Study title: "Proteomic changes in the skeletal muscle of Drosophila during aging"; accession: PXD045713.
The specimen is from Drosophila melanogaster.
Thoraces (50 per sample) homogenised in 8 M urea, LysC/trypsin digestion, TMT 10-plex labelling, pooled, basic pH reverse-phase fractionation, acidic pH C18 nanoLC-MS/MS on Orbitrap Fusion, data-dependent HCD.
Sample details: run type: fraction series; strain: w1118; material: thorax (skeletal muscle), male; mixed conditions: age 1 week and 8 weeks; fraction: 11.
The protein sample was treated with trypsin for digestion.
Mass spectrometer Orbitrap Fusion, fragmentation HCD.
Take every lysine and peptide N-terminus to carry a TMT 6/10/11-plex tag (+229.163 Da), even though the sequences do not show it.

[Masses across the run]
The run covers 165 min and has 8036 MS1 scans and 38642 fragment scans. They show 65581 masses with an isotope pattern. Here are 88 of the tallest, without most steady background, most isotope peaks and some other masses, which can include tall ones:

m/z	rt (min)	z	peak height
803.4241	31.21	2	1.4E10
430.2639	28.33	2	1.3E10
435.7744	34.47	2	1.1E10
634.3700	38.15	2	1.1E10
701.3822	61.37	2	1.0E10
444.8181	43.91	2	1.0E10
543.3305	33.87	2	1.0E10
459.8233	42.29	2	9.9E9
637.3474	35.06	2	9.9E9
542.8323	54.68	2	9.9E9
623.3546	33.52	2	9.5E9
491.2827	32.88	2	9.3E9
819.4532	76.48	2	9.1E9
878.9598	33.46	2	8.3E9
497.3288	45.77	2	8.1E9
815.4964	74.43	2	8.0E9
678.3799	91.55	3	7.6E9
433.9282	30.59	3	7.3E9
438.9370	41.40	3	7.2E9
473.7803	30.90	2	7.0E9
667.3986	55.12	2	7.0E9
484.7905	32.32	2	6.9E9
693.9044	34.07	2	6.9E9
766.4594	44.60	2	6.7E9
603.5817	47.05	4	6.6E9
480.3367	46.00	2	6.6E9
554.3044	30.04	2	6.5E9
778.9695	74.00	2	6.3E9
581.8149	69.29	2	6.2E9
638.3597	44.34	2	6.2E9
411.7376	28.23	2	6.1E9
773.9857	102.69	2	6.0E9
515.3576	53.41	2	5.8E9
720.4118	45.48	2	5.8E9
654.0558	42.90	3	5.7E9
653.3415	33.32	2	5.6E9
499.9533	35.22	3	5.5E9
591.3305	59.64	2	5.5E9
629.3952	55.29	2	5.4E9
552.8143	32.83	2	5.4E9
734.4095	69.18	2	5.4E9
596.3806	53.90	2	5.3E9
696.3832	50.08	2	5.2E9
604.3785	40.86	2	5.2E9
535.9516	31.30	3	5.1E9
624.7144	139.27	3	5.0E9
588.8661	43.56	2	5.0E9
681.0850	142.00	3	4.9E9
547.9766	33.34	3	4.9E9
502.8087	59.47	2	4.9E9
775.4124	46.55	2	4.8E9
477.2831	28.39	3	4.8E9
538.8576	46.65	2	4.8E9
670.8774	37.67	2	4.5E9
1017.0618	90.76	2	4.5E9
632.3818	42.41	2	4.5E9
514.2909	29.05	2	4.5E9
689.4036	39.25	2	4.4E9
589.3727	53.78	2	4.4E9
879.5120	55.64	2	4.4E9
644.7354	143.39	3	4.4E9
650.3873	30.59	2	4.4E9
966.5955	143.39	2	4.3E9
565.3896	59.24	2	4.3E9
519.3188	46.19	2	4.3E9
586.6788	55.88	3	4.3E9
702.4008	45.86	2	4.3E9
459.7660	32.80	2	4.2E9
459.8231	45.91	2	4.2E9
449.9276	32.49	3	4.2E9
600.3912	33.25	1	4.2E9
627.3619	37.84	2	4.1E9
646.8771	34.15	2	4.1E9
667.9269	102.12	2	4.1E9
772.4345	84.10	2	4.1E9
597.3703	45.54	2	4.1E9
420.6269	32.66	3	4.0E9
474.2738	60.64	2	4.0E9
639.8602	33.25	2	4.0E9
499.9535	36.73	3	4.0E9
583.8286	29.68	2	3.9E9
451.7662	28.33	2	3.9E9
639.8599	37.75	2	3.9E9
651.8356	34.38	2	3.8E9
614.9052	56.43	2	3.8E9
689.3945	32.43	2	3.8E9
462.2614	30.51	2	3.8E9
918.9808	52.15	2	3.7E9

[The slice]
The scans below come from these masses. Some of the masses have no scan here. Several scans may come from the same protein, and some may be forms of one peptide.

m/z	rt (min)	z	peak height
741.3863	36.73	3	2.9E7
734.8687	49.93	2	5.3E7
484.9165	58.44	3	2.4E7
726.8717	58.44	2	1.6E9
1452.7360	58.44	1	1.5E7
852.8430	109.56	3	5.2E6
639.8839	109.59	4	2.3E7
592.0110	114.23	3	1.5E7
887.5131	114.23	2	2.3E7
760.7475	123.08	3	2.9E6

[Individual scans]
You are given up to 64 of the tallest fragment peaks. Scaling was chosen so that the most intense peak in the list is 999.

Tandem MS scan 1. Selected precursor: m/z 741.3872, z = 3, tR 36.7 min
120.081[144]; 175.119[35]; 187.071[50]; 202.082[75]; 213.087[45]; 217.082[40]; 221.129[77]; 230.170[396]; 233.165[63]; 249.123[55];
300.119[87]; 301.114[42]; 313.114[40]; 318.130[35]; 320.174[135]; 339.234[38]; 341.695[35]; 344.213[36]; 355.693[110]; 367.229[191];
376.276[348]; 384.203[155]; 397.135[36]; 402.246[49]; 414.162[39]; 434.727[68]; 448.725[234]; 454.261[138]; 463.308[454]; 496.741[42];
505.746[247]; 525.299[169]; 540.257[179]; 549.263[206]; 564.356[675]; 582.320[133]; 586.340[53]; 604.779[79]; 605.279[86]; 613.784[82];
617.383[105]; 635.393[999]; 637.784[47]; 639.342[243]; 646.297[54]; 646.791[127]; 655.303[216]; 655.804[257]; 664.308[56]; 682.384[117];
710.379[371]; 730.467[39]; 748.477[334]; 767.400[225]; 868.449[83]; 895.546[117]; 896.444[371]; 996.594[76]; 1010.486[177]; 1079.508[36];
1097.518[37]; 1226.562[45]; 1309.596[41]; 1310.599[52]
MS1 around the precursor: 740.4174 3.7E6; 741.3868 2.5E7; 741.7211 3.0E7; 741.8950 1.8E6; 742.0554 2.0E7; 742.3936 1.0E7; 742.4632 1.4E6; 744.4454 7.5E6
Identified fragments: 376.276 [y1+ +K]; 463.308 [y2+ +S]; 564.356 [y3+ +T]; 635.393 [y4+ +A]; 748.477 [y5+ +I]; 895.546 [y6+ +F]; 996.594 [y7+ +T]; 367.229 [b1+ +H]; 454.261 [b2+ +S]; 525.299 [b3+ +A]; 582.320 [b4+ +G]; 639.342 [b5+ +G]; 320.174 [b5++]; 710.379 [b6+ +A]; 355.693 [b6++]; 767.400 [b7+ +G]; 384.203 [b7++]; 896.444 [b8+ +E]; 448.725 [b8++]; 1010.486 [b9+ +N]; 505.746 [b9++]; 1097.518 [b10+ +S]; 549.263 [b10++]; 1226.562 [b11+ +E]; 613.784 [b11++]; 664.308 [b12++ +T]; 617.383 [y4-H2O+]; 730.467 [y5-H2O+]; 496.741 [b9-H2O++]; 1079.508 [b10-H2O+]; 540.257 [b10-H2O++]; 604.779 [b11-H2O++]; 1309.596 [b12-H2O+]; 655.303 [b12-H2O++]; 339.234 [a1+]; 682.384 [a6+]; 868.449 [a8+]; 187.071 [int. GE]; 202.082 [int. NS]; 217.082 [int. SE]; 221.129 [int. TF-CO]; 249.123 [int. TF]; 300.119 [int. SET-H2O]; 301.114 [int. GEN]; 318.130 [int. SET]; 120.081 [imm. F]; 230.170 [tag ion]; 605.279 [b11-H2O++ M+1]; 655.804 [b12-H2O++ M+1]; 1310.599 [b12-H2O+ M+1]
Putative peptide: HSAGGAGENSETFIATSK
Confidence in the match: 99%

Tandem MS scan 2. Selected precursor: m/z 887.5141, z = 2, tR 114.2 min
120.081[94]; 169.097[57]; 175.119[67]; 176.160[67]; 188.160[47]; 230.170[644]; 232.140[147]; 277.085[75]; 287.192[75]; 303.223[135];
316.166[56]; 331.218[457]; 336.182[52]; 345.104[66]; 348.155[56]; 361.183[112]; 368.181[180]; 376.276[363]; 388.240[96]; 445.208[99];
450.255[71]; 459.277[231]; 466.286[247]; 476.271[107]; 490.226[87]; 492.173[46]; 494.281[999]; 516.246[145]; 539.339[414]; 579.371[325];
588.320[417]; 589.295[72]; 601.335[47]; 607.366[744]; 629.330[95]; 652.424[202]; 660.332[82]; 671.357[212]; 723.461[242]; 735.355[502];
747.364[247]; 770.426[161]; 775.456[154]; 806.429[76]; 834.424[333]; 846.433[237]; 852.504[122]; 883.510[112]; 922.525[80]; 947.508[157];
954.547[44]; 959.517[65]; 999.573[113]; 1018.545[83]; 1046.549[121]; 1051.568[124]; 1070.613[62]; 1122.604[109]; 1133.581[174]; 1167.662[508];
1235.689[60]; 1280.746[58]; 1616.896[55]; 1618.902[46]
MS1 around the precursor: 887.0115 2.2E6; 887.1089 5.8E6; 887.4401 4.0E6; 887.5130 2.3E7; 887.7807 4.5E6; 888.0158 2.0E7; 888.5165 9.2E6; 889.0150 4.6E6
Identified fragments: 376.276 [y1+ +K]; 539.339 [y2+ +Y]; 652.424 [y3+ +L]; 723.461 [y4+ +A]; 852.504 [y5+ +E]; 999.573 [y6+ +F]; 1070.613 [y7+ +A]; 1167.662 [y8+ +P]; 1280.746 [y9+ +L]; 331.218 [b1+ +T]; 494.281 [b2+ +Y]; 607.366 [b3+ +L]; 775.456 [b5+ +PA]; 922.525 [b6+ +F]; 1051.568 [b7+ +E]; 1122.604 [b8+ +A]; 1235.689 [b9+ +L]; 476.271 [b2-H2O+]; 303.223 [a1+]; 466.286 [a2+]; 579.371 [a3+]; 169.097 [int. PA]; 316.166 [int. PAF]; 348.155 [int. AFE]; 445.208 [int. PAFE]; 516.246 [int. PAFEA]; 629.330 [int. PAFEAL]; 120.081 [imm. F]; 230.170 [tag ion]
Putative peptide: TYLPAFEALYK
Confidence in the match: 99%

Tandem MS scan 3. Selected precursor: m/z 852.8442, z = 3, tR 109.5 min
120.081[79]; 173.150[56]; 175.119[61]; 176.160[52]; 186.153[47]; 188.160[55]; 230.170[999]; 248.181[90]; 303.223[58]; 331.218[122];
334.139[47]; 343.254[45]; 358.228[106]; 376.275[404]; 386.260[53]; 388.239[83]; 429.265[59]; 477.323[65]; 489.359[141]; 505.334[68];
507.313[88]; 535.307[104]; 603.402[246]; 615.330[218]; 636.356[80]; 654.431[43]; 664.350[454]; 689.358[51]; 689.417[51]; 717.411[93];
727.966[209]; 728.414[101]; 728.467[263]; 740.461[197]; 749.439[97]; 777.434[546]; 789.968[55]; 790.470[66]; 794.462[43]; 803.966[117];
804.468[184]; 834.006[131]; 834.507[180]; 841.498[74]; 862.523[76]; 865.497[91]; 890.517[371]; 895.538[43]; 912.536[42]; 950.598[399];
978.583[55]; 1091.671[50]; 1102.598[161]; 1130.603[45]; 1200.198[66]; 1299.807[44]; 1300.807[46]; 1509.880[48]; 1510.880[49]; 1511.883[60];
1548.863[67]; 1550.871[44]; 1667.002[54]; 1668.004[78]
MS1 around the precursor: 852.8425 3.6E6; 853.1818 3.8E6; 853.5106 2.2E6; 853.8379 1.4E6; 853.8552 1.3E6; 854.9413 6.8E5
Identified fragments: 376.275 [y1+ +K]; 489.359 [y2+ +L]; 603.402 [y3+ +N]; 740.461 [y4+ +H]; 950.598 [y6+ +PL]; 654.431 [y7++ +K]; 727.966 [y8++ +F]; 1667.002 [y10+ +PD]; 834.006 [y10++]; 331.218 [b1+ +T]; 388.239 [b2+ +G]; 535.307 [b3+ +F]; 664.350 [b4+ +E]; 777.434 [b5+ +L]; 890.517 [b6+ +I]; 1102.598 [b8+ +PD]; 803.966 [b10++ +FK]; 303.223 [a1+]; 507.313 [a3+]; 636.356 [a4+]; 749.439 [a5+]; 862.523 [a6+]; 334.139 [int. GFE]; 505.334 [int. FK]; 717.411 [int. PDFK]; 120.081 [imm. F]; 230.170 [tag ion]; 728.467 [y8++ M+1]; 804.468 [b10++ M+1]; 834.507 [y10++ M+1]; 1668.004 [y10+ M+1]
Putative peptide: TGFELIPDFKPLHNLK
Confidence in the match: 99%

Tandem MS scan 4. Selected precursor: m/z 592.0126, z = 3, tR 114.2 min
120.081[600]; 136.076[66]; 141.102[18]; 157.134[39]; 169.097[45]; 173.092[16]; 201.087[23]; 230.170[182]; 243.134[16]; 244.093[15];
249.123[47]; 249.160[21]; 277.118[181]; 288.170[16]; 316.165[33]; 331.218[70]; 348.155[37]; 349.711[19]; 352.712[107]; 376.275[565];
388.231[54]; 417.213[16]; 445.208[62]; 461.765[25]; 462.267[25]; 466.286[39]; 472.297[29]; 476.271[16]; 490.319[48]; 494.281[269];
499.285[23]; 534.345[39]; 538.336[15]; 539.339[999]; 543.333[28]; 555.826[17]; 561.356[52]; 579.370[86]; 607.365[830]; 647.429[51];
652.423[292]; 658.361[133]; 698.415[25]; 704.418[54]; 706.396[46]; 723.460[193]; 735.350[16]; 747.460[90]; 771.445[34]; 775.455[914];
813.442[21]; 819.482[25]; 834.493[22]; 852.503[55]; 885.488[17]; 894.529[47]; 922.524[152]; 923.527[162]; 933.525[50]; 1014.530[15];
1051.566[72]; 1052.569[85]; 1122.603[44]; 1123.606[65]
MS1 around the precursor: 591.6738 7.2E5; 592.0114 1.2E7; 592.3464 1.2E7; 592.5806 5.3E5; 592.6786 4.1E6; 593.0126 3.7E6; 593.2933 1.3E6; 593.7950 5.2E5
The same neutral mass as scan 2, at another charge and at about the same time. Recurring here: that scan's b6+, b7+, b8+, y1+, y2+, y3+, y4+ and y5+.
Identified fragments: 376.275 [y1+ +K]; 539.339 [y2+ +Y]; 652.423 [y3+ +L]; 723.460 [y4+ +A]; 852.503 [y5+ +E]; 331.218 [b1+ +T]; 494.281 [b2+ +Y]; 607.365 [b3+ +L]; 704.418 [b4+ +P]; 775.455 [b5+ +A]; 922.524 [b6+ +F]; 1051.566 [b7+ +E]; 1122.603 [b8+ +A]; 834.493 [y5-H2O+]; 476.271 [b2-H2O+]; 466.286 [a2+]; 579.370 [a3+]; 747.460 [a5+]; 894.529 [a6+]; 141.102 [int. PA-CO]; 169.097 [int. PA]; 173.092 [int. EA-CO]; 201.087 [int. EA]; 249.123 [int. FE-CO]; 277.118 [int. FE]; 316.165 [int. PAF]; 348.155 [int. AFE]; 445.208 [int. PAFE]; 120.081 [imm. F]; 136.076 [imm. Y]; 230.170 [tag ion]; 923.527 [b6+ M+1]; 1052.569 [b7+ M+1]
Putative peptide: TYLPAFEALYK
Confidence in the match: 99%

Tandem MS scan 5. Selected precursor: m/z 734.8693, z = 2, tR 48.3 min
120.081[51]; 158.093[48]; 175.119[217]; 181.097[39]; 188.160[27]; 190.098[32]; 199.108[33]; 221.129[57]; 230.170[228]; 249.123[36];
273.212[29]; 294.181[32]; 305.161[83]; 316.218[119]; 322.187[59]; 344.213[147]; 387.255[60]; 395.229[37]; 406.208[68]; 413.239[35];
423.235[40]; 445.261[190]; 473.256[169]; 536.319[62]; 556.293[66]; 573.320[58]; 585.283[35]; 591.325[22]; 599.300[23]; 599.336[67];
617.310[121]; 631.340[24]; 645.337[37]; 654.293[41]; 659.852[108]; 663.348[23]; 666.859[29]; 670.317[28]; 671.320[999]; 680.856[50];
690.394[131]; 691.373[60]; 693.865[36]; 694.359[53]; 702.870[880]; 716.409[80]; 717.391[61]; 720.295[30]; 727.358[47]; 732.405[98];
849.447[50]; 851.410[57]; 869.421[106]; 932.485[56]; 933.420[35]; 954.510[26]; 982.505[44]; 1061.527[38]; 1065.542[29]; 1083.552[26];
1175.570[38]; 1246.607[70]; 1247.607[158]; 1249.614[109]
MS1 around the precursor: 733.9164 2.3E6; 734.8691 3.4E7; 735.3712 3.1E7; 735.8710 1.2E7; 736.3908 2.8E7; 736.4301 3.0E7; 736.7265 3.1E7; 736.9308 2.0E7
Identified fragments: 175.119 [y1+ +R]; 322.187 [y2+ +F]; 423.235 [y3+ +T]; 536.319 [y4+ +L]; 849.447 [y7+ +DPT]; 344.213 [b1+ +N]; 473.256 [b2+ +E]; 933.420 [b6+]; 158.093 [y1-NH3+]; 305.161 [y2-NH3+]; 406.208 [y3-NH3+]; 716.409 [y6-H2O+]; 717.391 [y6-NH3+]; 932.485 [y8-CH4SO+]; 1061.527 [y9-CH4SO+]; 556.293 [b3-CH4SO+]; 671.320 [b4-CH4SO+]; 869.421 [b6-CH4SO+]; 982.505 [b7-CH4SO+]; 1083.552 [b8-CH4SO+]; 316.218 [a1+]; 445.261 [a2+]; 702.870 [parent-CH4SO++]; 413.239 [int. PTLT]; 120.081 [imm. F]; 230.170 [tag ion]
Putative peptide: NEM[+15.9949]DPTLTFR
Confidence in the match: 99%

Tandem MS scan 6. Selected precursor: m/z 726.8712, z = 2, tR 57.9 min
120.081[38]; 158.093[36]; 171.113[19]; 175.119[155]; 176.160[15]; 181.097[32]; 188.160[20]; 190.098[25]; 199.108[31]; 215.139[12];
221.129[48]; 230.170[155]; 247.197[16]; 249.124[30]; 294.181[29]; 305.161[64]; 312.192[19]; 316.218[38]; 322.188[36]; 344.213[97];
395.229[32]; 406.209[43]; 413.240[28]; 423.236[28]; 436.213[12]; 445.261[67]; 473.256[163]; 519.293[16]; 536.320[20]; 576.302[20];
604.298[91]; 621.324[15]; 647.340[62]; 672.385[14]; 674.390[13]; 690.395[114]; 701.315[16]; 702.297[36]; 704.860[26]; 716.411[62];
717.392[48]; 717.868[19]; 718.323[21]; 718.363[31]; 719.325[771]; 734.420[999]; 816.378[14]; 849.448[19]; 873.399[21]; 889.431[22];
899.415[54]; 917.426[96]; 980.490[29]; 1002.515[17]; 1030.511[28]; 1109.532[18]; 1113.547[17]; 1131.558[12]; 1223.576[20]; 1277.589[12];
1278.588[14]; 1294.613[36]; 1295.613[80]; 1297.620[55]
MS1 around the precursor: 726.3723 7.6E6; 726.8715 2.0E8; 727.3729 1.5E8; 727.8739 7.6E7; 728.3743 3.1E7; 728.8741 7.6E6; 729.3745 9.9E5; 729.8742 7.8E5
Relative to scan 5, this peptide measures about 16.00 Da lighter. The peaks in common include scan 5's b1+, b2+, y1+, y2+, y3+, y4+ and y7+. Shifted by that mass: that scan's b6+ to 917.426.
Identified fragments: 175.119 [y1+ +R]; 322.188 [y2+ +F]; 423.236 [y3+ +T]; 536.320 [y4+ +L]; 734.420 [y6+ +PT]; 849.448 [y7+ +D]; 980.490 [y8+ +M]; 1109.532 [y9+ +E]; 344.213 [b1+ +N]; 473.256 [b2+ +E]; 604.298 [b3+ +M]; 719.325 [b4+ +D]; 816.378 [b5+ +P]; 917.426 [b6+ +T]; 1030.511 [b7+ +L]; 1131.558 [b8+ +T]; 158.093 [y1-NH3+]; 305.161 [y2-NH3+]; 406.209 [y3-NH3+]; 519.293 [y4-NH3+]; 716.411 [y6-H2O+]; 717.392 [y6-NH3+]; 701.315 [b4-H2O+]; 702.297 [b4-NH3+]; 899.415 [b6-H2O+]; 1113.547 [b8-H2O+]; 316.218 [a1+]; 445.261 [a2+]; 576.302 [a3+]; 889.431 [a6+]; 1002.515 [a7+]; 717.868 [parent-H2O++]; 718.363 [parent-NH3++]; 171.113 [int. PT-CO]; 181.097 [int. PT-H2O]; 199.108 [int. PT]; 215.139 [int. TL]; 221.129 [int. TF-CO]; 249.124 [int. TF]; 294.181 [int. PTL-H2O]; 312.192 [int. PTL]; 413.240 [int. PTLT]; 120.081 [imm. F]; 230.170 [tag ion]
Putative peptide: NEMDPTLTFR
Confidence in the match: 99%

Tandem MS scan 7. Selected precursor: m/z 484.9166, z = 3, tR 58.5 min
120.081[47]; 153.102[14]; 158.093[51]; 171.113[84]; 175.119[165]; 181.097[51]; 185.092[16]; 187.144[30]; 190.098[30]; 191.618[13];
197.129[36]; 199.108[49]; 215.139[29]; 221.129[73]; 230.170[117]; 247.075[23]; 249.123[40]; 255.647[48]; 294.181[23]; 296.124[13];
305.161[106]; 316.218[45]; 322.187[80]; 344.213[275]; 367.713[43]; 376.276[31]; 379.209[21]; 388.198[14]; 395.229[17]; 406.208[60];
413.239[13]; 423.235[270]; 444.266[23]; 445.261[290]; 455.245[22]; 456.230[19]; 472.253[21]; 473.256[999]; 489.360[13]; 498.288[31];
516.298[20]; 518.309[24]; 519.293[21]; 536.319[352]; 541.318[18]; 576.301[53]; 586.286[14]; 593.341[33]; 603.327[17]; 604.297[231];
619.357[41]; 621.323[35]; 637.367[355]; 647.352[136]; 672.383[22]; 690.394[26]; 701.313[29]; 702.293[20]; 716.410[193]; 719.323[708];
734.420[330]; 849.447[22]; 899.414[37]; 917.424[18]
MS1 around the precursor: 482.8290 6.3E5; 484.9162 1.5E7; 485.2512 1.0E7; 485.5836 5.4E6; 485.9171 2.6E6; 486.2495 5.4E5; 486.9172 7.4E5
The same neutral mass as scan 6, at another charge. Shared peaks include scan 6's b4+, b6+, y1+, y2+, y3+, y4+, y6+ and y7+.
Identified fragments: 175.119 [y1+ +R]; 322.187 [y2+ +F]; 423.235 [y3+ +T]; 536.319 [y4+ +L]; 637.367 [y5+ +T]; 734.420 [y6+ +P]; 367.713 [y6++]; 849.447 [y7+ +D]; 344.213 [b1+ +N]; 473.256 [b2+ +E]; 604.297 [b3+ +M]; 719.323 [b4+ +D]; 917.424 [b6+ +PT]; 158.093 [y1-NH3+]; 305.161 [y2-NH3+]; 406.208 [y3-NH3+]; 518.309 [y4-H2O+]; 519.293 [y4-NH3+]; 619.357 [y5-H2O+]; 716.410 [y6-H2O+]; 455.245 [b2-H2O+]; 456.230 [b2-NH3+]; 586.286 [b3-H2O+]; 701.313 [b4-H2O+]; 702.293 [b4-NH3+]; 899.414 [b6-H2O+]; 316.218 [a1+]; 445.261 [a2+]; 576.301 [a3+]; 171.113 [int. PT-CO]; 181.097 [int. PT-H2O]; 187.144 [int. TL-CO]; 197.129 [int. TL-H2O]; 199.108 [int. PT]; 215.139 [int. TL]; 221.129 [int. TF-CO]; 247.075 [int. MD]; 249.123 [int. TF]; 413.239 [int. PTLT]; 120.081 [imm. F]; 230.170 [tag ion]
Putative peptide: NEMDPTLTFR
Confidence in the match: 99%

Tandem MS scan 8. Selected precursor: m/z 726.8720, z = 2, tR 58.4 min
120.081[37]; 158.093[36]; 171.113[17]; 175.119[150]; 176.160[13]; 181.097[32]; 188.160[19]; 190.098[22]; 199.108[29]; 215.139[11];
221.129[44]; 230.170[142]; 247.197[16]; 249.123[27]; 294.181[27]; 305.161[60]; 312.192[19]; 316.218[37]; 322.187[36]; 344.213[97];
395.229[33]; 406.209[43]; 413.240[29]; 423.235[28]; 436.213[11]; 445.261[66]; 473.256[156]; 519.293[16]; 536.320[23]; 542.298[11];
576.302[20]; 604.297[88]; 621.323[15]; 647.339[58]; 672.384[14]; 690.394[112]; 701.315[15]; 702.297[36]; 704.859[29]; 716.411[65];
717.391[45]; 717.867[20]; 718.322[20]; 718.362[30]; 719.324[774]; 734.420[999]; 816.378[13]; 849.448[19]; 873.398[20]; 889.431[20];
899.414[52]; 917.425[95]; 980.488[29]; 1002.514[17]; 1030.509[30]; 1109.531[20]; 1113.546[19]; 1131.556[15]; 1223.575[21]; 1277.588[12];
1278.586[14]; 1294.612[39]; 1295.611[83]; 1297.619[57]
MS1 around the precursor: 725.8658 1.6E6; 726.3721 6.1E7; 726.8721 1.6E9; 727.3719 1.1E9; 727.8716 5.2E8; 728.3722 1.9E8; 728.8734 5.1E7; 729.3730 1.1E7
Same neutral mass as scan 7, at another charge and at about the same time. Recurring here: that scan's b4+, b6+, y1+, y2+, y3+, y4+, y6+ and y7+.
Identified fragments: 175.119 [y1+ +R]; 322.187 [y2+ +F]; 423.235 [y3+ +T]; 536.320 [y4+ +L]; 734.420 [y6+ +PT]; 849.448 [y7+ +D]; 980.488 [y8+ +M]; 1109.531 [y9+ +E]; 344.213 [b1+ +N]; 473.256 [b2+ +E]; 604.297 [b3+ +M]; 719.324 [b4+ +D]; 816.378 [b5+ +P]; 917.425 [b6+ +T]; 1030.509 [b7+ +L]; 1131.556 [b8+ +T]; 158.093 [y1-NH3+]; 305.161 [y2-NH3+]; 406.209 [y3-NH3+]; 519.293 [y4-NH3+]; 716.411 [y6-H2O+]; 717.391 [y6-NH3+]; 701.315 [b4-H2O+]; 702.297 [b4-NH3+]; 899.414 [b6-H2O+]; 1113.546 [b8-H2O+]; 316.218 [a1+]; 445.261 [a2+]; 576.302 [a3+]; 889.431 [a6+]; 1002.514 [a7+]; 717.867 [parent-H2O++]; 718.362 [parent-NH3++]; 171.113 [int. PT-CO]; 181.097 [int. PT-H2O]; 199.108 [int. PT]; 215.139 [int. TL]; 221.129 [int. TF-CO]; 249.123 [int. TF]; 294.181 [int. PTL-H2O]; 312.192 [int. PTL]; 413.240 [int. PTLT]; 120.081 [imm. F]; 230.170 [tag ion]
Putative peptide: NEMDPTLTFR
Confidence in the match: 99%

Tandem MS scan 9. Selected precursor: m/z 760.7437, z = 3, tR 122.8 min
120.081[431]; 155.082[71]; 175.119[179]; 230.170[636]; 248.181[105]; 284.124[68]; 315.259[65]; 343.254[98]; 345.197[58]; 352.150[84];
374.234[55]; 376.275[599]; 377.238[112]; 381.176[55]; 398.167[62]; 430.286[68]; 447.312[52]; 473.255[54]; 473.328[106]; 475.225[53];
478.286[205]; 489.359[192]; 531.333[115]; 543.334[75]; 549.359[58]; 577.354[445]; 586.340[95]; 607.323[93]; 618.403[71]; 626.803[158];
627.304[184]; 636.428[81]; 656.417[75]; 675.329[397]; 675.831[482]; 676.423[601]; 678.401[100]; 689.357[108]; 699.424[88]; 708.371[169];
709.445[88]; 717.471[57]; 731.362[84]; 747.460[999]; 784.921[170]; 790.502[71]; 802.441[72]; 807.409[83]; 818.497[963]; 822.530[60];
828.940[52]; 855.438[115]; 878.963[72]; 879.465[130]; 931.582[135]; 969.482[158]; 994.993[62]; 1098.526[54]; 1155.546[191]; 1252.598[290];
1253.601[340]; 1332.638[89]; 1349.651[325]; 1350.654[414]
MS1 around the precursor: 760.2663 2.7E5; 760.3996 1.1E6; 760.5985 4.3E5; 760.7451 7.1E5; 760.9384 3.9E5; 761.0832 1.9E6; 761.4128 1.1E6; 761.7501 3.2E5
Identified fragments: 175.119 [y1+ +R]; 607.323 [y5+]; 708.371 [y6+ +T]; 855.438 [y7+ +F]; 969.482 [y8+ +N]; 1098.526 [y9+ +E]; 1155.546 [y10+ +G]; 1252.598 [y11+ +P]; 626.803 [y11++]; 1349.651 [y12+ +P]; 675.329 [y12++]; 377.238 [b1+ +F]; 478.286 [b2+ +T]; 577.354 [b3+ +V]; 676.423 [b4+ +V]; 747.460 [b5+ +A]; 818.497 [b6+ +A]; 931.582 [b7+ +I]; 549.359 [a3+]; 790.502 [a6+]; 155.082 [int. PG]; 284.124 [int. PGE]; 381.176 [int. PPGE]; 398.167 [int. PGEN]; 120.081 [imm. F]; 230.170 [tag ion]; 627.304 [y11++ M+1]; 675.831 [y12++ M+1]; 1253.601 [y11+ M+1]; 1350.654 [y12+ M+1]
Putative peptide: FTVVAAIPPGENFTSTMLR
Confidence in the match: 99%

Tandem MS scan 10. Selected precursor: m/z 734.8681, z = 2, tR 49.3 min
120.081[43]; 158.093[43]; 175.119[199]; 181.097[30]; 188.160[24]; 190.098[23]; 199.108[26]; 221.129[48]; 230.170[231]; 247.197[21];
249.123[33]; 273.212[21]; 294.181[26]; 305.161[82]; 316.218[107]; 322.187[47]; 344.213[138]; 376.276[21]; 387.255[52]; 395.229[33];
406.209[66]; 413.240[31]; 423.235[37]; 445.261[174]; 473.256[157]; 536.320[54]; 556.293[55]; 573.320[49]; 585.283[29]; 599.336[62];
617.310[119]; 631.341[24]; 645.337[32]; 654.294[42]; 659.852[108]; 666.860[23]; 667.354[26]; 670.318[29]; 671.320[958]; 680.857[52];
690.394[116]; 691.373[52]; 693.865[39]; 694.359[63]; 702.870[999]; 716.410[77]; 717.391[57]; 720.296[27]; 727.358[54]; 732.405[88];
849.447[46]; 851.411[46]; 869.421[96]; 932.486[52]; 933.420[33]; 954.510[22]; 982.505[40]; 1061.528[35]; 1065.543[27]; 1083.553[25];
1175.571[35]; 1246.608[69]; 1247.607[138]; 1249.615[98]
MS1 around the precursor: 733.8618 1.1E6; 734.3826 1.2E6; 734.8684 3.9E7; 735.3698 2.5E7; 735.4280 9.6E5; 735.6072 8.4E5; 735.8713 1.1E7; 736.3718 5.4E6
Same precursor as scan 5. Shared peaks include that scan's b1+, b2+, b6+, y1+, y2+, y3+, y4+ and y7+.
Identified fragments: 175.119 [y1+ +R]; 322.187 [y2+ +F]; 423.235 [y3+ +T]; 536.320 [y4+ +L]; 849.447 [y7+ +DPT]; 344.213 [b1+ +N]; 473.256 [b2+ +E]; 933.420 [b6+]; 158.093 [y1-NH3+]; 305.161 [y2-NH3+]; 406.209 [y3-NH3+]; 716.410 [y6-H2O+]; 717.391 [y6-NH3+]; 932.486 [y8-CH4SO+]; 1061.528 [y9-CH4SO+]; 556.293 [b3-CH4SO+]; 671.320 [b4-CH4SO+]; 869.421 [b6-CH4SO+]; 982.505 [b7-CH4SO+]; 1083.553 [b8-CH4SO+]; 316.218 [a1+]; 445.261 [a2+]; 702.870 [parent-CH4SO++]; 413.240 [int. PTLT]; 120.081 [imm. F]; 230.170 [tag ion]
Putative peptide: NEM[+15.9949]DPTLTFR
Confidence in the match: 99%

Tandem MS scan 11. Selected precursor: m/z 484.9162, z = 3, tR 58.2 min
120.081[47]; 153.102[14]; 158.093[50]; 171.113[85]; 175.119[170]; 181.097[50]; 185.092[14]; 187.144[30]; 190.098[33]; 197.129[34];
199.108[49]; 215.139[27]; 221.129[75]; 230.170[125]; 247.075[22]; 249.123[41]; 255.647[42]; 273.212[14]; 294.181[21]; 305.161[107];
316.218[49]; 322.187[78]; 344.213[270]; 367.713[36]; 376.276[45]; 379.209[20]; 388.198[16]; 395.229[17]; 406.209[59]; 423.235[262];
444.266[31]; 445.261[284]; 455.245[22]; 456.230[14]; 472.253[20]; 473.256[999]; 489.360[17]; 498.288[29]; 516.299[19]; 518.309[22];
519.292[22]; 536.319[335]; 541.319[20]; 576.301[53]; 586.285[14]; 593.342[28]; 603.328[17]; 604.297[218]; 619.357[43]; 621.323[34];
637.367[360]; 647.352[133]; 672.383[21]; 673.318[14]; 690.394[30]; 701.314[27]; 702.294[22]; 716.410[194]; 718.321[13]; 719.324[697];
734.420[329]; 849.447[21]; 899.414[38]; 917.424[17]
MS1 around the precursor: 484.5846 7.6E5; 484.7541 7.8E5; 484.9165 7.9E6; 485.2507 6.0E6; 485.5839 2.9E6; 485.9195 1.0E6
Same neutral mass as scan 6, in a different charge state and at about the same time. Shared peaks include that scan's b4+, b6+, y1+, y2+, y3+, y4+, y6+ and y7+.
Identified fragments: 175.119 [y1+ +R]; 322.187 [y2+ +F]; 423.235 [y3+ +T]; 536.319 [y4+ +L]; 637.367 [y5+ +T]; 734.420 [y6+ +P]; 367.713 [y6++]; 849.447 [y7+ +D]; 344.213 [b1+ +N]; 473.256 [b2+ +E]; 604.297 [b3+ +M]; 719.324 [b4+ +D]; 917.424 [b6+ +PT]; 158.093 [y1-NH3+]; 305.161 [y2-NH3+]; 406.209 [y3-NH3+]; 518.309 [y4-H2O+]; 519.292 [y4-NH3+]; 619.357 [y5-H2O+]; 716.410 [y6-H2O+]; 455.245 [b2-H2O+]; 456.230 [b2-NH3+]; 586.285 [b3-H2O+]; 701.314 [b4-H2O+]; 702.294 [b4-NH3+]; 899.414 [b6-H2O+]; 316.218 [a1+]; 445.261 [a2+]; 576.301 [a3+]; 171.113 [int. PT-CO]; 181.097 [int. PT-H2O]; 187.144 [int. TL-CO]; 197.129 [int. TL-H2O]; 199.108 [int. PT]; 215.139 [int. TL]; 221.129 [int. TF-CO]; 247.075 [int. MD]; 249.123 [int. TF]; 120.081 [imm. F]; 230.170 [tag ion]
Putative peptide: NEMDPTLTFR
Confidence in the match: 99%

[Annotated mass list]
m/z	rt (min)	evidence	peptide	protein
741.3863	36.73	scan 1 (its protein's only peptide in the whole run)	HSAGGAGENSETFIATSK	HisT (rests on one peptide)
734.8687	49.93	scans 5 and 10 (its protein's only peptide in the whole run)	NEM[+15.9949]DPTLTFR	SdhB (rests on one peptide)
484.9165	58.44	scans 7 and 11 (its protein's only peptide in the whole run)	NEMDPTLTFR	SdhB (rests on one peptide)
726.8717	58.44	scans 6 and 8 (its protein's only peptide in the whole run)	NEMDPTLTFR	SdhB (rests on one peptide)
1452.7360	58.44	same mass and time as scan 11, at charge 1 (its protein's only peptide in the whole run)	NEMDPTLTFR	SdhB (rests on one peptide)
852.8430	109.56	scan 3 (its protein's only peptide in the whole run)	TGFELIPDFKPLHNLK	Enoph (rests on one peptide)
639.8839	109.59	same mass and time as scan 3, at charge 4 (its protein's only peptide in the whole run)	TGFELIPDFKPLHNLK	Enoph (rests on one peptide)
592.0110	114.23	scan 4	TYLPAFEALYK	IP12389p (Q29QU0)
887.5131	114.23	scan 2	TYLPAFEALYK	IP12389p (Q29QU0)
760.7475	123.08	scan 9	FTVVAAIPPGENFTSTMLR	IP12389p (Q29QU0)

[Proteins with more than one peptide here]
- Scans 2, 4 and 9: 2 peptides of IP12389p (Q29QU0). These scans cover residues 57-75 and 122-132 of its 443 residues.